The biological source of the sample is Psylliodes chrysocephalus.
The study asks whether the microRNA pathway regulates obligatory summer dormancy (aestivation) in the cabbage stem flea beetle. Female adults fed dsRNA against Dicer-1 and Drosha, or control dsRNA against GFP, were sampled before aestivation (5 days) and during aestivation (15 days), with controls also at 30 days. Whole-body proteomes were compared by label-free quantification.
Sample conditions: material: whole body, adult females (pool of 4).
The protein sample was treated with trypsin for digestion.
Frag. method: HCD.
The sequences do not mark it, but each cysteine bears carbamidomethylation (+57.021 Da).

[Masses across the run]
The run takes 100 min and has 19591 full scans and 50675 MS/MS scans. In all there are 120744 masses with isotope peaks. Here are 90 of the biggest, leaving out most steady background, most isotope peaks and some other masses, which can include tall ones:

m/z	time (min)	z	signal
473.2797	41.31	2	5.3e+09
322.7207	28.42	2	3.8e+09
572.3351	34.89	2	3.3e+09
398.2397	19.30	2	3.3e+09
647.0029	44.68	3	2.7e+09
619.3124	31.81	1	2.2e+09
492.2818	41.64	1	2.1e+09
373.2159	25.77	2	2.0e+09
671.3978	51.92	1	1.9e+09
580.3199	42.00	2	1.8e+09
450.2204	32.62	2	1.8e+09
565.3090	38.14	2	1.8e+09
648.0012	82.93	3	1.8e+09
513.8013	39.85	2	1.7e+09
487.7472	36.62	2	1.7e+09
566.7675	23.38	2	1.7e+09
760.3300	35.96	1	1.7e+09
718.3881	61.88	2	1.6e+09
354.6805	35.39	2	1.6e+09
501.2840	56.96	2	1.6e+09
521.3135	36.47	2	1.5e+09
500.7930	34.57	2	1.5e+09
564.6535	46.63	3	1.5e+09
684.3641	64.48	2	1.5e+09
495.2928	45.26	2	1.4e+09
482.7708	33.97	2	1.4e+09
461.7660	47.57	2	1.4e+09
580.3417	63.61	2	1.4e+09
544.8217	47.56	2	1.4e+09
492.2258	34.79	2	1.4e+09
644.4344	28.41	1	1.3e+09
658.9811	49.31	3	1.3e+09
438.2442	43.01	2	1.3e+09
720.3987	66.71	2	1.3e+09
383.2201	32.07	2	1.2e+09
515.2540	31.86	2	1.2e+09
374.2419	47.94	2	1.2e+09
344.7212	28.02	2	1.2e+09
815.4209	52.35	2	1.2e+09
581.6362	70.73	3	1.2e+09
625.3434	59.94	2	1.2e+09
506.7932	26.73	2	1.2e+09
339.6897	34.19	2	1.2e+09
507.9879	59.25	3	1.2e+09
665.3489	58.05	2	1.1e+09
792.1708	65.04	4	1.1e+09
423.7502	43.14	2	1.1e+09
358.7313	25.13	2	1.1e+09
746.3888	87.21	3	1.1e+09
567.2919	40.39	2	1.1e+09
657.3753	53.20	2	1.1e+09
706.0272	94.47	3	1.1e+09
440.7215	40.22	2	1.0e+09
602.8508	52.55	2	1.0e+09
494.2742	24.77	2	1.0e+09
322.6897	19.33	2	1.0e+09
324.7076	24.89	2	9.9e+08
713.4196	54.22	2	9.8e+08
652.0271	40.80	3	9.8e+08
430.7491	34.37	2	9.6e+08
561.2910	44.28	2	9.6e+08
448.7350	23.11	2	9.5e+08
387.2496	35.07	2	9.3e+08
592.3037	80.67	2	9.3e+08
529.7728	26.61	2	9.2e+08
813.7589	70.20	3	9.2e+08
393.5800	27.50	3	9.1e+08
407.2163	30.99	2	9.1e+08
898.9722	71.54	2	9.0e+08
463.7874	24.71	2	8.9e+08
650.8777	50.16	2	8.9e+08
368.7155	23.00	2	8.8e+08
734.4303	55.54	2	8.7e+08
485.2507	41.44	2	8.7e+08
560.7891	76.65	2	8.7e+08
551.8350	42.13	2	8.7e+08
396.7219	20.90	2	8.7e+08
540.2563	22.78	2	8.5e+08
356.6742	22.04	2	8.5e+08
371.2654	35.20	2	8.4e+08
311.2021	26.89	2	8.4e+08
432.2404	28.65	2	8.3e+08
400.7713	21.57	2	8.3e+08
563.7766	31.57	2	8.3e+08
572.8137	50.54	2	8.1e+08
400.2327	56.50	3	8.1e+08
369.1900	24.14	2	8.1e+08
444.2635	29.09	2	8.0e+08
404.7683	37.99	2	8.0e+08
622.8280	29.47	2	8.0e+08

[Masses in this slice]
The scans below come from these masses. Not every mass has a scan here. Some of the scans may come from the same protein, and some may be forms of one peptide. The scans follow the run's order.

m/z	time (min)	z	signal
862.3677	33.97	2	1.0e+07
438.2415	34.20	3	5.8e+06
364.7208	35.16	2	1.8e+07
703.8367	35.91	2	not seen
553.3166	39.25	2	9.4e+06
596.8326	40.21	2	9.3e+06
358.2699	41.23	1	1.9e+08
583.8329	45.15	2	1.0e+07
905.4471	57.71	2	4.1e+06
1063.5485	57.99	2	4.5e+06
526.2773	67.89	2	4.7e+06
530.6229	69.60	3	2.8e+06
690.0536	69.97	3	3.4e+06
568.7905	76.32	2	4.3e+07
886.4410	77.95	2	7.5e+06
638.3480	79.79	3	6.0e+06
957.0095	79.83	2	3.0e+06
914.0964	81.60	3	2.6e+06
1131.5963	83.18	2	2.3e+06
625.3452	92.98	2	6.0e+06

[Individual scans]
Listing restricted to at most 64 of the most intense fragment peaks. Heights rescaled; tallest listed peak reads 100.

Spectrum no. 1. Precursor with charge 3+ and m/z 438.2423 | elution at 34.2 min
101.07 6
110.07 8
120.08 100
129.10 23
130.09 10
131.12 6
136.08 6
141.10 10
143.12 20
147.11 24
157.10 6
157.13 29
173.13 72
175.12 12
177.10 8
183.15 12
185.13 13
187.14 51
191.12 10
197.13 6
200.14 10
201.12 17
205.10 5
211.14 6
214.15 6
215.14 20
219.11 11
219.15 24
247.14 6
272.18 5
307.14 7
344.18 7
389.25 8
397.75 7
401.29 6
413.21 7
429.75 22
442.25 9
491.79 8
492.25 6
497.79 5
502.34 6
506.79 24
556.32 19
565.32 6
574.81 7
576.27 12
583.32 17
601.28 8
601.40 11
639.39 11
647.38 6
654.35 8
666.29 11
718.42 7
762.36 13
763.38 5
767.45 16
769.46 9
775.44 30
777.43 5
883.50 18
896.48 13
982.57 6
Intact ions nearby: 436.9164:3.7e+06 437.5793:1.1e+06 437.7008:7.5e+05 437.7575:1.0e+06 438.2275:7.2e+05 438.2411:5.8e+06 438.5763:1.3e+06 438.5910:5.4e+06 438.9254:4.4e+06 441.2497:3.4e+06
Identified fragments:
* 175.12 = y1+
* 389.25 = y3+
* 502.34 = y4+
* 639.39 = y5+
* 767.45 = y6+
* 497.79 = y8++
* 583.32 = y10++
* 205.10 = b2+
* 574.81 = y10-NH3++
* 177.10 = a2+
* 101.07 = Q immonium
* 110.07 = H immonium
* 120.08 = F immonium
Candidate: FGNNLQHLLTR
Probability correct: 99%
Source protein: Peptidase M3A/M3B catalytic domain-containing protein (PSYICH_LOCUS12174, A0A9P0CY59)

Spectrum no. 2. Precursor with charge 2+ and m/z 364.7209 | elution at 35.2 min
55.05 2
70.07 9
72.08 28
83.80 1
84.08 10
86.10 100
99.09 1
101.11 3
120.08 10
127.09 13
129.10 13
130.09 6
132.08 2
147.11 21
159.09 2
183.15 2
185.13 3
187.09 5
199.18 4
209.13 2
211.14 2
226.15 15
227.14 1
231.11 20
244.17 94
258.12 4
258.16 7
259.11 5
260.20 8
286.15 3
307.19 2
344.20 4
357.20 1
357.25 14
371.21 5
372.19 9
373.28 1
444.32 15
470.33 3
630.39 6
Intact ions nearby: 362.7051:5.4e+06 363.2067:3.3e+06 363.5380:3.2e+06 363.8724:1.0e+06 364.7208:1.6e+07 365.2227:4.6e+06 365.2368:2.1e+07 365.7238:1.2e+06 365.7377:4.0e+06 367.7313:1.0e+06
Identified fragments:
* 147.11 = y1+
* 244.17 = y2+
* 357.25 = y3+
* 470.33 = y4+
* 129.10 = y1-H2O+
* 130.09 = y1-NH3+
* 226.15 = y2-H2O+
* 227.14 = y2-NH3+
* 183.15 = int(IP-CO)
* 211.14 = int(IP)
* 70.07 = P immonium
* 84.08 = K-NH3 immonium
* 86.10 = L/I immonium
* 101.11 = K immonium
Candidate: AADIIPK as its M+1 isotope
Probability correct: 40%
Other contenders: KADGPIK - 20%
More than one sequence is compatible with the scan.

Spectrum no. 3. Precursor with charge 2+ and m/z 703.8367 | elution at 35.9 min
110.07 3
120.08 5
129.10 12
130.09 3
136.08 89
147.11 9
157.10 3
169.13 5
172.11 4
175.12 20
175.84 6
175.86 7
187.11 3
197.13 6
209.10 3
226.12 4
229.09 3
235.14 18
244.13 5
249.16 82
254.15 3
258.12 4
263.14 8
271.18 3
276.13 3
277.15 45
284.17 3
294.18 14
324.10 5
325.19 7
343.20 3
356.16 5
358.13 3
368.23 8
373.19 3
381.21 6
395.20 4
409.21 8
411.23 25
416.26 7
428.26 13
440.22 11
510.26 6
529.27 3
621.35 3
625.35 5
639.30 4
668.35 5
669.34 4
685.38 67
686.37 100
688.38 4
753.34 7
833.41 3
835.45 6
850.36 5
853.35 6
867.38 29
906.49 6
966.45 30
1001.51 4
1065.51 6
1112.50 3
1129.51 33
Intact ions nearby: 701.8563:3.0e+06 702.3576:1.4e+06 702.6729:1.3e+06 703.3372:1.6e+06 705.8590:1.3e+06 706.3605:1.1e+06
Identified fragments:
* 147.11 = y1+
* 294.18 = y2+
* 409.21 = y3+
* 510.26 = y4+
* 639.30 = y5+
* 753.34 = y6+
* 867.38 = y7+
* 966.45 = y8+
* 1129.51 = y9+
* 277.15 = b2+
* 440.22 = b3+
* 1112.50 = b9+
* 129.10 = y1-H2O+
* 130.09 = y1-NH3+
* 850.36 = y7-NH3+
* 249.16 = a2+
* 229.09 = int(NN)
* 235.14 = int(YV-CO)
* 263.14 = int(YV)
* 358.13 = int(NNE)
* 120.08 = F immonium
* 136.08 = Y immonium
Candidate: YLYVNNETDFK as its M+1 isotope
Probability correct: 99%
Source protein: Peptidase M3A/M3B catalytic domain-containing protein (PSYICH_LOCUS12174, A0A9P0CY59)

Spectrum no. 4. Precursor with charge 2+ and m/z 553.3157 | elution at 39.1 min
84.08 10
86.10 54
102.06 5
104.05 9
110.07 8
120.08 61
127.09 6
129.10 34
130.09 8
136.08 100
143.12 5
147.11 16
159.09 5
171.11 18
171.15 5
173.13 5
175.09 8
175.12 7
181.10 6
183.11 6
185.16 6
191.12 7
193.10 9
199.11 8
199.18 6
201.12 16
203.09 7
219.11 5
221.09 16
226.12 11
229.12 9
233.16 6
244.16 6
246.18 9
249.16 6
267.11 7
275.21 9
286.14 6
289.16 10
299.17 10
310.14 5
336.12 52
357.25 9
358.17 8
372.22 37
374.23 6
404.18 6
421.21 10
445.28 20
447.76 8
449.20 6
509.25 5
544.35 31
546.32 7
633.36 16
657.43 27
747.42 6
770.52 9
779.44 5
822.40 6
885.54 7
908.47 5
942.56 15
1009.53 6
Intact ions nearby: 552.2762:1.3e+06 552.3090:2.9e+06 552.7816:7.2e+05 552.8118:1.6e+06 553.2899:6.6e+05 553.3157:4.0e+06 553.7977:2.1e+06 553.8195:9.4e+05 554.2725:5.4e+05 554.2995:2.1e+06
Identified fragments:
* 147.11 = y1+
* 246.18 = y2+
* 445.28 = y4+
* 544.35 = y5+
* 657.43 = y6+
* 770.52 = y7+
* 885.54 = y8+
* 942.56 = y9+
* 221.09 = b2+
* 336.12 = b3+
* 449.20 = b4+
* 129.10 = y1-H2O+
* 130.09 = y1-NH3+
* 203.09 = b2-H2O+
* 193.10 = a2+
* 421.21 = a4+
* 143.12 = int(VA-CO)
* 171.11 = int(VA)
* 201.12 = int(DL-CO)
* 229.12 = int(DL)
* 286.14 = int(GDL)
* 299.17 = int(VAQ)
* 84.08 = K-NH3 immonium
* 86.10 = L/I immonium
* 136.08 = Y immonium
Candidate: YGDLLVAQVK
Probability correct: 99%
Source protein: TAR DNA-binding protein 43 (PSYICH_LOCUS3554, A0A9P0G6Y8)

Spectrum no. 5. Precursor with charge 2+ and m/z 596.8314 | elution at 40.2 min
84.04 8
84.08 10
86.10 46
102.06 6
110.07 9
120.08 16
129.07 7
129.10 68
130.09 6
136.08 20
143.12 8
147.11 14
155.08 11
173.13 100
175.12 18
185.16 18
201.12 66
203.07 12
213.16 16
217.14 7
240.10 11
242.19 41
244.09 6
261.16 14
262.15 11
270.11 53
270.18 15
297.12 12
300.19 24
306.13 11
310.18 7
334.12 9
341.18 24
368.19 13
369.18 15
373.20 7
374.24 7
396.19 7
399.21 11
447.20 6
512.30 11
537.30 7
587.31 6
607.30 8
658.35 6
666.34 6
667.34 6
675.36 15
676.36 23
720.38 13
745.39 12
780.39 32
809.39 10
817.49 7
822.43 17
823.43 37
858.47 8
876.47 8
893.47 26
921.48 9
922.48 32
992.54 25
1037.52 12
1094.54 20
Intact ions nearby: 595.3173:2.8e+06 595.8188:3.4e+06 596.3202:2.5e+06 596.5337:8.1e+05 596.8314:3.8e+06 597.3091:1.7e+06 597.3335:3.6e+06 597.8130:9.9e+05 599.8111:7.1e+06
Identified fragments:
* 147.11 = y1+
* 261.16 = y2+
* 374.24 = y3+
* 537.30 = y4+
* 666.34 = y5+
* 780.39 = y6+
* 893.47 = y7+
* 992.54 = y8+
* 201.12 = b2+
* 300.19 = b3+
* 129.10 = y1-H2O+
* 130.09 = y1-NH3+
* 173.13 = a2+
* 84.04 = E-H2O immonium
* 84.08 = K-NH3 immonium
* 86.10 = L/I immonium
* 102.06 = E immonium
* 136.08 = Y immonium
Candidate: SIVLNEYLNK
Probability correct: 99%
Source protein: Peptidase M3A/M3B catalytic domain-containing protein (PSYICH_LOCUS12174, A0A9P0CY59)

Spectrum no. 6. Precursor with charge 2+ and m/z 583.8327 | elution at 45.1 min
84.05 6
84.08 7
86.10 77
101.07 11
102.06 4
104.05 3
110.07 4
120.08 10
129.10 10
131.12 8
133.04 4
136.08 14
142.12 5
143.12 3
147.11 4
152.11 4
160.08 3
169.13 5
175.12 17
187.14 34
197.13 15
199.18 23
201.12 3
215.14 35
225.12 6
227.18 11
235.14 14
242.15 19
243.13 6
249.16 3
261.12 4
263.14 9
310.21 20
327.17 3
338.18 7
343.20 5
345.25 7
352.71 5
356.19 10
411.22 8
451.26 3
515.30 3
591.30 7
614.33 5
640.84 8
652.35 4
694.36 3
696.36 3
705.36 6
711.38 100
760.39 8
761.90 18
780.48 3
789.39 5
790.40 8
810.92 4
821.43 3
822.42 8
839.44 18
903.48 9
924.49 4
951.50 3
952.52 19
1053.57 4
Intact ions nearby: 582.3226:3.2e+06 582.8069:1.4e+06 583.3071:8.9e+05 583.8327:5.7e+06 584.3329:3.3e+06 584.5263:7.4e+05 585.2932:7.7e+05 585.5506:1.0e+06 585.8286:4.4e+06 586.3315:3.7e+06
Identified fragments:
* 175.12 = y1+
* 338.18 = y2+
* 451.26 = y3+
* 614.33 = y4+
* 711.38 = y5+
* 356.19 = y5++
* 839.44 = y6+
* 952.52 = y7+
* 1053.57 = y8+
* 215.14 = b2+
* 694.36 = y5-NH3+
* 822.42 = y6-NH3+
* 197.13 = b2-H2O+
* 310.21 = b3-H2O+
* 187.14 = a2+
* 242.15 = int(LQ)
* 261.12 = int(PY)
* 343.20 = int(TLQ)
* 84.05 = Q-NH3 immonium
* 86.10 = L/I immonium
* 101.07 = Q immonium
* 136.08 = Y immonium
Candidate: LTLQPYIYR
Probability correct: 99%
Source protein: Peptidase M3A/M3B catalytic domain-containing protein (PSYICH_LOCUS12174, A0A9P0CY59)

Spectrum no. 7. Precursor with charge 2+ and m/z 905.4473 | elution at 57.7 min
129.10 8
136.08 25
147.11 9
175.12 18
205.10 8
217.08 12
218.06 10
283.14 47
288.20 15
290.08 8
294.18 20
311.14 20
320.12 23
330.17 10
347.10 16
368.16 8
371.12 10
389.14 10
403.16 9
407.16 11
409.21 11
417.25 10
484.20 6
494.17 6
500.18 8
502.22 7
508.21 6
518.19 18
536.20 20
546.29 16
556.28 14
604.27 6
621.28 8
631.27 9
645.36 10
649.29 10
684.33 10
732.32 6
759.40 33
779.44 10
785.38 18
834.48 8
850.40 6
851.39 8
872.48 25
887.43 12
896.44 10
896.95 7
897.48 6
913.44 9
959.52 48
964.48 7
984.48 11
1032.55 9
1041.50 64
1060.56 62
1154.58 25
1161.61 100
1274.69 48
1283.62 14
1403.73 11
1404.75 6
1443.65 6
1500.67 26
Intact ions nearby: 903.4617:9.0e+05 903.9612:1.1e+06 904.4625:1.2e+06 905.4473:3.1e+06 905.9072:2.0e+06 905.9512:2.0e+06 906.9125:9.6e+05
Identified fragments:
* 175.12 = y1+
* 288.20 = y2+
* 417.25 = y3+
* 546.29 = y4+
* 759.40 = y6+
* 872.48 = y7+
* 959.52 = y8+
* 1060.56 = y9+
* 1161.61 = y10+
* 1274.69 = y11+
* 1403.73 = y12+
* 205.10 = b2+
* 320.12 = b3+
* 407.16 = b4+
* 536.20 = b5+
* 649.29 = b6+
* 518.19 = b5-H2O+
* 631.27 = b6-H2O+
* 732.32 = b7-H2O+
* 508.21 = a5+
* 621.28 = a6+
* 896.44 = p-H2O++
* 217.08 = int(SE)
* 330.17 = int(SEL)
Candidate: FGDSELTTSLNVEEIR
Probability correct: 99%
Source protein: Peptidase M3A/M3B catalytic domain-containing protein (PSYICH_LOCUS12174, A0A9P0CY59)
Further peaks fit a co-eluting peptide: YFGCELGAQTQFDFK [z=2] - y1+ 147.11, y2+ 294.18, b2+ 311.14, b3+ 368.16, y3+ 409.21, y4+ 556.28, y5+ 684.33, y6+ 785.38, y7+ 913.44, y8+ 984.48, y9+ 1041.50, y10+ 1154.58, y11+ 1283.62, y12+ 1443.65, y13+ 1500.67

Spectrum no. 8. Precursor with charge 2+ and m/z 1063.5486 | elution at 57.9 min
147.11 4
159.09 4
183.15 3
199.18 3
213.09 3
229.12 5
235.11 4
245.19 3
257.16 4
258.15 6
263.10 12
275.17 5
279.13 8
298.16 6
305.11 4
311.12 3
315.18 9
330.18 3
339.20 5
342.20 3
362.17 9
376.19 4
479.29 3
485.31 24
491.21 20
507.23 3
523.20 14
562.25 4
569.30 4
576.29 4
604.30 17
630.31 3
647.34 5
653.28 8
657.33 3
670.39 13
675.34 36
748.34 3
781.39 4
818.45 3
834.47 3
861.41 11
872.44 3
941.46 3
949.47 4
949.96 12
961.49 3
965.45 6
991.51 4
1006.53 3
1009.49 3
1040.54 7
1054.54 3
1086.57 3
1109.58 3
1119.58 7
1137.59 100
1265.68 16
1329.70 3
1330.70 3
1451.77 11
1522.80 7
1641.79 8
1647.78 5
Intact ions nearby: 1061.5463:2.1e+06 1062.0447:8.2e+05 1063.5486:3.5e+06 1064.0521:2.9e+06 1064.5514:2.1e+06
Identified fragments:
* 147.11 = y1+
* 275.17 = y2+
* 485.31 = y4+
* 670.39 = y7+
* 872.44 = y9+
* 1040.54 = y11+
* 1137.59 = y12+
* 569.30 = y12++
* 1265.68 = y13+
* 1451.77 = y14+
* 1522.80 = y15+
* 818.45 = y16++
* 263.10 = b2+
* 362.17 = b3+
* 491.21 = b4+
* 604.30 = b5+
* 675.34 = b6+
* 861.41 = b7+
* 1086.57 = b9+
* 1641.79 = b16+
* 257.16 = y2-H2O+
* 258.15 = y2-NH3+
* 1119.58 = y12-H2O+
* 657.33 = b6-H2O+
* 235.11 = a2+
* 647.34 = a6+
* 1054.54 = p-H2O++
* 229.12 = int(VE)
* 315.18 = int(WK)
* 339.20 = int(PIQ)
* 342.20 = int(VEL)
* 376.19 = int(FVE)
* 159.09 = W immonium
Candidate: DFVELAWKPPASDGGAPIQK
Probability correct: 75%

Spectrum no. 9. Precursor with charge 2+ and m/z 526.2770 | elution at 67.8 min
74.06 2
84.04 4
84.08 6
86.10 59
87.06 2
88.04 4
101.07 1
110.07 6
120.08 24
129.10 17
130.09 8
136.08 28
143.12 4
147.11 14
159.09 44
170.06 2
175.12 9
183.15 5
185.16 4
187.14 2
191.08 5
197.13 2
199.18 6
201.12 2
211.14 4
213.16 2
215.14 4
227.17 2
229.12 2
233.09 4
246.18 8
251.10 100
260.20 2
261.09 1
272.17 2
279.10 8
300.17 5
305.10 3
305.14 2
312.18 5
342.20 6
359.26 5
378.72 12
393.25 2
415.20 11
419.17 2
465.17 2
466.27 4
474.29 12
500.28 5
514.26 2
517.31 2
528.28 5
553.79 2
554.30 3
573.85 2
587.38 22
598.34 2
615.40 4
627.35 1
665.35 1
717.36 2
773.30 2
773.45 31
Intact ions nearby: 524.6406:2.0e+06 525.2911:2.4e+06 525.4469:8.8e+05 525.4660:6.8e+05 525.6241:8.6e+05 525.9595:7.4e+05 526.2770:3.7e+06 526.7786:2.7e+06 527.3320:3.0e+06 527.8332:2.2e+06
Identified fragments:
* 147.11 = y1+
* 246.18 = y2+
* 359.26 = y3+
* 474.29 = y4+
* 587.38 = y5+
* 773.45 = y6+
* 279.10 = b2+
* 465.17 = b3+
* 129.10 = y1-H2O+
* 130.09 = y1-NH3+
* 378.72 = y6-NH3++
* 261.09 = b2-H2O+
* 88.04 = a1+
* 251.10 = a2+
* 185.16 = int(IV-CO)
* 201.12 = int(LD-CO)
* 213.16 = int(IV)
* 229.12 = int(LD)
* 272.17 = int(WL-CO)
* 300.17 = int(WL)
* 342.20 = int(LDI)
* 415.20 = int(WLD)
* 528.28 = int(WLDI)
* 84.08 = K-NH3 immonium
* 86.10 = L/I immonium
* 136.08 = Y immonium
* 159.09 = W immonium
Candidate: DYWLDIVK
Probability correct: 99%
Source protein: Peptidase M3A/M3B catalytic domain-containing protein (PSYICH_LOCUS12174, A0A9P0CY59)

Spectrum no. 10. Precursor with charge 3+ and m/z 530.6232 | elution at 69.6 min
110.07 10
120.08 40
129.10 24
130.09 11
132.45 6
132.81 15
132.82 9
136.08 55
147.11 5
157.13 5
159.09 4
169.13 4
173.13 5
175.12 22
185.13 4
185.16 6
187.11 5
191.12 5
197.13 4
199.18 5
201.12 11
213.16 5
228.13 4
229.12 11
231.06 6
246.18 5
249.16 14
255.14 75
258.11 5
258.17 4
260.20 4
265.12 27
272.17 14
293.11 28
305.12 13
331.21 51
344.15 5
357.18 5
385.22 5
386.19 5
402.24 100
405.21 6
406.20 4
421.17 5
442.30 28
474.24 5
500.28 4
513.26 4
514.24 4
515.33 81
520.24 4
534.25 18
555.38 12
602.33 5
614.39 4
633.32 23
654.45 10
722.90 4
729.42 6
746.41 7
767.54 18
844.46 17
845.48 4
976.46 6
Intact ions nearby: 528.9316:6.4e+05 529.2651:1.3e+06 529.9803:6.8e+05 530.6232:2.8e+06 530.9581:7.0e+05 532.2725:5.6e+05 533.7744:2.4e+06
Identified fragments:
* 175.12 = y1+
* 331.21 = y3+
* 402.24 = y4+
* 515.33 = y5+
* 258.17 = y5++
* 614.39 = y6+
* 729.42 = y7+
* 844.46 = y8+
* 405.21 = b3+
* 534.25 = b4+
* 633.32 = b5+
* 746.41 = b6+
* 976.46 = b8+
* 385.22 = y4-NH3+
* 249.16 = a2+
* 157.13 = int(IA-CO)
* 185.13 = int(IA)
* 185.16 = int(VI-CO)
* 201.12 = int(EV-CO)
* 213.16 = int(VI)
* 228.13 = int(AGV)
* 229.12 = int(EV)
* 231.06 = int(DD)
* 258.11 = int(QE)
* 344.15 = int(IDD)
* 357.18 = int(QEV)
* 421.17 = int(YQE)
* 520.24 = int(YQEV)
* 136.08 = Y immonium
Candidate: IYQEVIDDVIAGVR
Probability correct: 99%
Source protein: Transcription initiation factor IIA subunit 1 (PSYICH_LOCUS15167, A0A9P0DCG0)

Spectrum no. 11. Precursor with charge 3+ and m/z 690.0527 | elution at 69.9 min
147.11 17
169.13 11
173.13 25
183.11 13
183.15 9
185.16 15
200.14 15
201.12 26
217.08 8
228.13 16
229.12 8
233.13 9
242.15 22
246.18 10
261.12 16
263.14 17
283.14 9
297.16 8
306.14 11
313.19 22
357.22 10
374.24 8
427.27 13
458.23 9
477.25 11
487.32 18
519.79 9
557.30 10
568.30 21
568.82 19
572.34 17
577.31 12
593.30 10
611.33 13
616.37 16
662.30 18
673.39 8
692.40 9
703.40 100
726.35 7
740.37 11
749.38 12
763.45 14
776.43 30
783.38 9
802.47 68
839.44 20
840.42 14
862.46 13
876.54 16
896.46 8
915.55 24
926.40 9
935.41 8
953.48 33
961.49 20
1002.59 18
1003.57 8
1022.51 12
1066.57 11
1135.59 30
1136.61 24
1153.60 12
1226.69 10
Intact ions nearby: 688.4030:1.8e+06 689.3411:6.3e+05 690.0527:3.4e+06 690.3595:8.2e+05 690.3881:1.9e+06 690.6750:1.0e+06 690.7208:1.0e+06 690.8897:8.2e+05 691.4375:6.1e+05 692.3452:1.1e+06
Identified fragments:
* 147.11 = y1+
* 246.18 = y2+
* 374.24 = y3+
* 487.32 = y4+
* 616.37 = y5+
* 703.40 = y6+
* 802.47 = y7+
* 915.55 = y8+
* 1002.59 = y9+
* 228.13 = b2+
* 593.30 = b5+
* 297.16 = b5++
* 740.37 = b6+
* 839.44 = b7+
* 953.48 = b8+
* 477.25 = b8++
* 1066.57 = b9+
* 1153.60 = b10+
* 577.31 = b10++
* 357.22 = y3-NH3+
* 1135.59 = b10-H2O+
* 568.30 = b10-H2O++
* 200.14 = a2+
* 173.13 = int(LS-CO)
* 183.11 = int(LS-H2O)
* 201.12 = int(LS)
* 217.08 = int(SE)
* 229.12 = int(DI)
* 242.15 = int(LQ)
* 458.23 = int(SELQ)
Candidate: LNDIHFVNLSLVSELQVK
Probability correct: 99%
Source protein: AD domain-containing protein (PSYICH_LOCUS15389, A0A9P0GMJ7)

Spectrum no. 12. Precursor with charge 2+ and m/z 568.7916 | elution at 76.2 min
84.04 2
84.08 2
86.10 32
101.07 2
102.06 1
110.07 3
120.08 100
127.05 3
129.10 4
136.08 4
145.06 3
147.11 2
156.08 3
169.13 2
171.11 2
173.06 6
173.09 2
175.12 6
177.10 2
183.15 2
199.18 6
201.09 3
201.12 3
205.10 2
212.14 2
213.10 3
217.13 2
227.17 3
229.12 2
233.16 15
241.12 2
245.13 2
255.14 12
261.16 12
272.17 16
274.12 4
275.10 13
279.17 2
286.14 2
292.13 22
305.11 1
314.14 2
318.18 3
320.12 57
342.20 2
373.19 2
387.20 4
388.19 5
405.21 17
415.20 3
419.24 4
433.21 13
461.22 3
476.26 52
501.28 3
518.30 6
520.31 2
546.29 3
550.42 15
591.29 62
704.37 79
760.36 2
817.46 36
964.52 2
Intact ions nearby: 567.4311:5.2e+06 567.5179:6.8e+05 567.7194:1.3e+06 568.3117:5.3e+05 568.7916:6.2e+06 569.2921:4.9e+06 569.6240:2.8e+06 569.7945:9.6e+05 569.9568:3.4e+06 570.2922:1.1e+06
Identified fragments: nothing assigned
Candidate: none found

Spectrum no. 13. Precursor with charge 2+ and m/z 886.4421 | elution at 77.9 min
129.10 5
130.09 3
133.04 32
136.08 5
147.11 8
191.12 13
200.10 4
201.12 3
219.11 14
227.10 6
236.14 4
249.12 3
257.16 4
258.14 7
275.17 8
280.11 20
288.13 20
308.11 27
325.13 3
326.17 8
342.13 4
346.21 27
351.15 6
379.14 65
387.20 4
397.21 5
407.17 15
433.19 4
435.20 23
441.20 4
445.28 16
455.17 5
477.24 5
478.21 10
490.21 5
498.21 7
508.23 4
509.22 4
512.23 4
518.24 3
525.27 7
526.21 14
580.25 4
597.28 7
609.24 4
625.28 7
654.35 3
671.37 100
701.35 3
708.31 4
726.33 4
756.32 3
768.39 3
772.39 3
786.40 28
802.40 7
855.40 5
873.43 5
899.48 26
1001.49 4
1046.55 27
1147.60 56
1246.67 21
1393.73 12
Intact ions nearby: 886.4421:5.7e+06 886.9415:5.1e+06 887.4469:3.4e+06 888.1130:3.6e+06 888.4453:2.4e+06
Identified fragments:
* 147.11 = y1+
* 275.17 = y2+
* 346.21 = y3+
* 445.28 = y4+
* 671.37 = y6+
* 786.40 = y7+
* 899.48 = y8+
* 1046.55 = y9+
* 1147.60 = y10+
* 1246.67 = y11+
* 1393.73 = y12+
* 219.11 = b2+
* 379.14 = b3+
* 526.21 = b4+
* 625.28 = b5+
* 726.33 = b6+
* 129.10 = y1-H2O+
* 130.09 = y1-NH3+
* 257.16 = y2-H2O+
* 258.14 = y2-NH3+
* 654.35 = y6-NH3+
* 768.39 = y7-H2O+
* 708.31 = b6-H2O+
* 191.12 = a2+
* 351.15 = a3+
* 498.21 = a4+
* 597.28 = a5+
* 200.10 = int(AQ)
* 201.12 = int(VT)
* 227.10 = int(PE)
* 249.12 = int(TF)
* 280.11 = int(FC-CO)
* 308.11 = int(FC)
* 326.17 = int(LDP)
* 342.13 = int(DPE)
* 397.21 = int(PEVA)
* 441.20 = int(DPEV)
* 508.23 = int(CFVT)
* 525.27 = int(PEVAQ)
* 133.04 = C(cam) immonium
Candidate: AFCFVTFLDPEVAQK
Probability correct: 99%
Source protein: TAR DNA-binding protein 43 (PSYICH_LOCUS3554, A0A9P0G6Y8)

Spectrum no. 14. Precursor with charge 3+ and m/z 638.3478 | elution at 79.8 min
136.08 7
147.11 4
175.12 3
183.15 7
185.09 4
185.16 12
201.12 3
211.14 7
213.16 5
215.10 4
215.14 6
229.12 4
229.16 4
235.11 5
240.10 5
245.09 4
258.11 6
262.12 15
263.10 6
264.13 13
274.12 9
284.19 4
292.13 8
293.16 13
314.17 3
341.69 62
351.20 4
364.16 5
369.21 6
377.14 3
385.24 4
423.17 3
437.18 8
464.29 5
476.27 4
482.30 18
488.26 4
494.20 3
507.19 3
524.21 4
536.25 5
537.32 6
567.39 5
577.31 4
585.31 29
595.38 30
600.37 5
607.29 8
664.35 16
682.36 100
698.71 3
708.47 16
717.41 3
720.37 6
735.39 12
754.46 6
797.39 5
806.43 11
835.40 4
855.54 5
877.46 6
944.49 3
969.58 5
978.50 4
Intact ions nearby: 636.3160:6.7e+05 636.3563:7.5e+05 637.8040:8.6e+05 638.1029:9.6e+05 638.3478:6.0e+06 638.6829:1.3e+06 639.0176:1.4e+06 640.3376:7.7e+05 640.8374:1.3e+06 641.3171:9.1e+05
Identified fragments:
* 175.12 = y1+
* 488.26 = y4+
* 585.31 = y5+
* 293.16 = y5++
* 682.36 = y6+
* 341.69 = y6++
* 797.39 = y7+
* 211.14 = b2+
* 482.30 = b5+
* 595.38 = b6+
* 708.47 = b7+
* 855.54 = b8+
* 969.58 = b9+
* 464.29 = b5-H2O+
* 183.15 = a2+
* 567.39 = a6+
* 201.12 = int(LS)
* 235.11 = int(FD-CO)
* 262.12 = int(FN)
* 263.10 = int(FD)
* 369.21 = int(PLSA)
* 377.14 = int(NFD)
* 385.24 = int(LSAL)
* 524.21 = int(FNFD)
Candidate: IPLSALIFNFDPPQQGR
Probability correct: 99%
Source protein: Peptidase M3A/M3B catalytic domain-containing protein (PSYICH_LOCUS12174, A0A9P0CY59)
Further peaks fit a co-eluting peptide: LCYVALDFEQEMATAAASTSLEK [z=4] - y1+ 147.11, b2+ 274.12, b3+ 437.18, y4+ 476.27, b4+ 536.25, b5+ 607.29, y6+ 664.35, b6+ 720.37, y7+ 735.39, y8+ 806.43, b7+ 835.40, y9+ 877.46, y10+ 978.50

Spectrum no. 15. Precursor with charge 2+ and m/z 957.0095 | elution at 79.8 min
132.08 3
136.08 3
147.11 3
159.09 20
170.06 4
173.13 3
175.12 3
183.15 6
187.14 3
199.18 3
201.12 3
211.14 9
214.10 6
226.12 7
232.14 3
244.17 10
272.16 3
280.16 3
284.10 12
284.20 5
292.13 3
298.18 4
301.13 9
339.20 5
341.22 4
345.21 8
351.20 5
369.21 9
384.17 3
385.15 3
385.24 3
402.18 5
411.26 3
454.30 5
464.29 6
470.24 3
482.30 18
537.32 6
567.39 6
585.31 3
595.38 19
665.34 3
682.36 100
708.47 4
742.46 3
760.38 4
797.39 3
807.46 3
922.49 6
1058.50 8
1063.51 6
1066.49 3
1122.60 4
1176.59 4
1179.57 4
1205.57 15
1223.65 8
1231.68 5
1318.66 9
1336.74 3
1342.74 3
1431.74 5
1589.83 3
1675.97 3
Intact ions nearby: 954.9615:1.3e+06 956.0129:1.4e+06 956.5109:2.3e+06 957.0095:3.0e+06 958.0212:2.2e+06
Same neutral mass as scan 14, in a different charge state and at about the same time. The peaks in common include scan 14's b2+, b5+, b6+, b7+, y1+, y5+, y6+ and y7+.
Identified fragments:
* 175.12 = y1+
* 232.14 = y2+
* 585.31 = y5+
* 682.36 = y6+
* 797.39 = y7+
* 1058.50 = y9+
* 1205.57 = y10+
* 1318.66 = y11+
* 1431.74 = y12+
* 211.14 = b2+
* 411.26 = b4+
* 482.30 = b5+
* 595.38 = b6+
* 708.47 = b7+
* 1231.68 = b11+
* 665.34 = y6-NH3+
* 464.29 = b5-H2O+
* 183.15 = a2+
* 454.30 = a5+
* 567.39 = a6+
* 173.13 = int(LS-CO)
* 201.12 = int(LS)
* 226.12 = int(PQ)
* 280.16 = int(PLS-H2O)
* 298.18 = int(PLS)
* 369.21 = int(PLSA)
* 385.24 = int(LSAL)
Candidate: IPLSALIFNFDPPQQGR
Probability correct: 90%
Source protein: Peptidase M3A/M3B catalytic domain-containing protein (PSYICH_LOCUS12174, A0A9P0CY59)

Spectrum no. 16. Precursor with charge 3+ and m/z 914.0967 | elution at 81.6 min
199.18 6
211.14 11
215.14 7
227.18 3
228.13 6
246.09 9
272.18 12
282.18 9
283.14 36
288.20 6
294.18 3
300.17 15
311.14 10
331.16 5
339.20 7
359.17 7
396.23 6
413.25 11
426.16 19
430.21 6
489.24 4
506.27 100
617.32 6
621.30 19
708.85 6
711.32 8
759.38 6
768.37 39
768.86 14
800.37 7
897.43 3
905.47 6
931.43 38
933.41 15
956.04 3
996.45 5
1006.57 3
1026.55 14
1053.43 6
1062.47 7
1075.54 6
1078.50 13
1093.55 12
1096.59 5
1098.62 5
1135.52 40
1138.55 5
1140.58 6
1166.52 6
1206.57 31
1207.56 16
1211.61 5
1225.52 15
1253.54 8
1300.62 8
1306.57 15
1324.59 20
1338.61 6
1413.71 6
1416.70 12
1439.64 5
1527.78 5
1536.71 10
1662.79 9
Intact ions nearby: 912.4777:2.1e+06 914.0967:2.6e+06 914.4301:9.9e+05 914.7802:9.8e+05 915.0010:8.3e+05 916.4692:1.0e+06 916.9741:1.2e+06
Identified fragments:
* 506.27 = y4+
* 621.30 = y5+
* 768.37 = y6+
* 931.43 = y7+
* 1078.50 = y8+
* 1135.52 = y9+
* 1206.57 = y10+
* 1416.70 = y12+
* 708.85 = y12++
* 311.14 = b2+
* 426.16 = b3+
* 1053.43 = b8+
* 1166.52 = b9+
* 1253.54 = b10+
* 1324.59 = b11+
* 711.32 = b12++
* 1662.79 = b15+
* 489.24 = y4-NH3+
* 1306.57 = b11-H2O+
* 283.14 = a2+
* 211.14 = int(PI)
* 282.18 = int(API)
* 339.20 = int(PIAG)
Candidate: FYDVFEDHLSAPIAGFYFDPYAR
Probability correct: 99%
Source protein: Peptidase M3A/M3B catalytic domain-containing protein (PSYICH_LOCUS12174, A0A9P0CY59)

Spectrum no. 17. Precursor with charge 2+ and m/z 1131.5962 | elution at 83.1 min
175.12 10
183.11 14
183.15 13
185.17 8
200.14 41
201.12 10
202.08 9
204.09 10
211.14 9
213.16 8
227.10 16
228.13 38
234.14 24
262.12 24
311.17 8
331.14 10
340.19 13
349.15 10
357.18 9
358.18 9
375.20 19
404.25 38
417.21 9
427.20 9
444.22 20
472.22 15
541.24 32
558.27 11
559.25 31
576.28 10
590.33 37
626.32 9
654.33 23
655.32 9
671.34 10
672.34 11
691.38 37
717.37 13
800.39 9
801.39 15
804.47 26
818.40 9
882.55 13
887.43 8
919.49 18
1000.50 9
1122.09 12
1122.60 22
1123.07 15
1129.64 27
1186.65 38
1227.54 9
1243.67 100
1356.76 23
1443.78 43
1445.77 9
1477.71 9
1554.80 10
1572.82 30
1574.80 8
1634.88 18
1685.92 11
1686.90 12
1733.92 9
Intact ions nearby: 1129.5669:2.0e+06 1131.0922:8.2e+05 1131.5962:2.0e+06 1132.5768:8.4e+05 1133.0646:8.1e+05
Identified fragments:
* 234.14 = y2+
* 404.25 = y4+
* 590.33 = y5+
* 691.38 = y6+
* 804.47 = y7+
* 919.49 = y8+
* 1129.64 = y10+
* 1186.65 = y11+
* 1243.67 = y12+
* 1356.76 = y13+
* 1443.78 = y14+
* 1572.82 = y15+
* 1685.92 = y16+
* 228.13 = b2+
* 375.20 = b3+
* 576.28 = b5+
* 818.40 = b7+
* 1554.80 = y15-H2O+
* 358.18 = b3-NH3+
* 472.22 = b4-NH3+
* 558.27 = b5-H2O+
* 559.25 = b5-NH3+
* 671.34 = b6-H2O+
* 672.34 = b6-NH3+
* 800.39 = b7-H2O+
* 801.39 = b7-NH3+
* 887.43 = b8-H2O+
* 1000.50 = b9-H2O+
* 200.14 = a2+
* 1122.09 = p-H2O++
* 1122.60 = p-NH3++
* 183.11 = int(SL-H2O)
* 183.15 = int(PL-CO)
* 201.12 = int(SL)
* 202.08 = int(NS)
* 211.14 = int(PL)
* 262.12 = int(FN)
* 349.15 = int(FNS)
Candidate: QVFNSLESLGGPLDLTWGLSK as its M+1 isotope
Probability correct: 99%
Source protein: Peptidase M3A/M3B catalytic domain-containing protein (PSYICH_LOCUS12174, A0A9P0CY59)

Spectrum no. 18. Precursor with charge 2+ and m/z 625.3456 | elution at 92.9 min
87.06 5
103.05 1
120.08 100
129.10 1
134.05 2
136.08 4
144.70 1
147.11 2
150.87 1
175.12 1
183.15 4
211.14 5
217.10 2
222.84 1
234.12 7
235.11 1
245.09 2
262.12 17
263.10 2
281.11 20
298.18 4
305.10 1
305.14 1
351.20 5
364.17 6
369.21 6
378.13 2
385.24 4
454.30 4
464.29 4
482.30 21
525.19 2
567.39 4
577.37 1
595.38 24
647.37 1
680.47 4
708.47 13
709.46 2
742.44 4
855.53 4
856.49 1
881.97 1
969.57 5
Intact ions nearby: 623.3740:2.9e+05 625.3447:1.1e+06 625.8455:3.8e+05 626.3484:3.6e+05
Relative to scan 15, this peptide measures about 663.33 Da lighter. Shared peaks include scan 15's b2+, b5+, b6+ and b7+.
Identified fragments:
* 134.05 = y1+
* 281.11 = y2+
* 211.14 = b2+
* 482.30 = b5+
* 595.38 = b6+
* 708.47 = b7+
* 855.53 = b8+
* 969.57 = b9+
* 263.10 = y2-H2O+
* 378.13 = y3-NH3+
* 525.19 = y4-NH3+
* 464.29 = b5-H2O+
* 577.37 = b6-H2O+
* 183.15 = a2+
* 454.30 = a5+
* 567.39 = a6+
* 680.47 = a7+
* 234.12 = int(FN-CO)
* 262.12 = int(FN)
* 298.18 = int(PLS)
* 369.21 = int(PLSA)
* 385.24 = int(LSAL)
* 87.06 = N immonium
* 120.08 = F immonium
Candidate: IPLSALIFNFD
Probability correct: 99%
Source protein: Peptidase M3A/M3B catalytic domain-containing protein (PSYICH_LOCUS12174, A0A9P0CY59)

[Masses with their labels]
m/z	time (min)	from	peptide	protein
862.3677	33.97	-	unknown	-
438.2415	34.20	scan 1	FGNNLQHLLTR	Peptidase M3A/M3B catalytic domain-containing protein (A0A9P0CY59)
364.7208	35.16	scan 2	AADIIPK as its M+1 isotope (only a guess)	-
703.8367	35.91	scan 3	YLYVNNETDFK as its M+1 isotope	Peptidase M3A/M3B catalytic domain-containing protein (A0A9P0CY59)
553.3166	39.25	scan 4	YGDLLVAQVK	TAR DNA-binding protein 43 (A0A9P0G6Y8)
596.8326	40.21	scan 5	SIVLNEYLNK	Peptidase M3A/M3B catalytic domain-containing protein (A0A9P0CY59)
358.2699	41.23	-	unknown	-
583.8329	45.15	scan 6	LTLQPYIYR	Peptidase M3A/M3B catalytic domain-containing protein (A0A9P0CY59)
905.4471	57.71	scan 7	FGDSELTTSLNVEEIR	Peptidase M3A/M3B catalytic domain-containing protein (A0A9P0CY59)
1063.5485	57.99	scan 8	DFVELAWKPPASDGGAPIQK (uncertain)	-
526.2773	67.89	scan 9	DYWLDIVK	Peptidase M3A/M3B catalytic domain-containing protein (A0A9P0CY59)
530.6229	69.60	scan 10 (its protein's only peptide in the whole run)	IYQEVIDDVIAGVR	Transcription initiation factor IIA subunit 1 (A0A9P0DCG0) (rests on one peptide)
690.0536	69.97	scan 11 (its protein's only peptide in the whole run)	LNDIHFVNLSLVSELQVK	AD domain-containing protein (A0A9P0GMJ7) (rests on one peptide)
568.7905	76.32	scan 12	unknown	-
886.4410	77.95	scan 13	AFCFVTFLDPEVAQK	TAR DNA-binding protein 43 (A0A9P0G6Y8)
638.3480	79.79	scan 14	IPLSALIFNFDPPQQGR	Peptidase M3A/M3B catalytic domain-containing protein (A0A9P0CY59)
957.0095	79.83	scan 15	IPLSALIFNFDPPQQGR	Peptidase M3A/M3B catalytic domain-containing protein (A0A9P0CY59)
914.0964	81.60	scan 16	FYDVFEDHLSAPIAGFYFDPYAR	Peptidase M3A/M3B catalytic domain-containing protein (A0A9P0CY59)
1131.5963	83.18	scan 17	QVFNSLESLGGPLDLTWGLSK as its M+1 isotope	Peptidase M3A/M3B catalytic domain-containing protein (A0A9P0CY59)
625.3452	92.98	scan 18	IPLSALIFNFD	Peptidase M3A/M3B catalytic domain-containing protein (A0A9P0CY59)

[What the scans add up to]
- Scans 1, 3, 5, 6, 7, 9, 14, 15, 16, 17 and 18: 10 peptides of Peptidase M3A/M3B catalytic domain-containing protein (PSYICH_LOCUS12174, A0A9P0CY59). These scans cover residues 91-111, 188-197, 251-259, 285-300, 382-392, 431-453, 479-495, 511-521 and 606-613 of its 719 residues.
- Scans 4 and 13: 2 peptides of TAR DNA-binding protein 43 (PSYICH_LOCUS3554, A0A9P0G6Y8). These scans cover residues 133-142 and 232-246 of its 423 residues.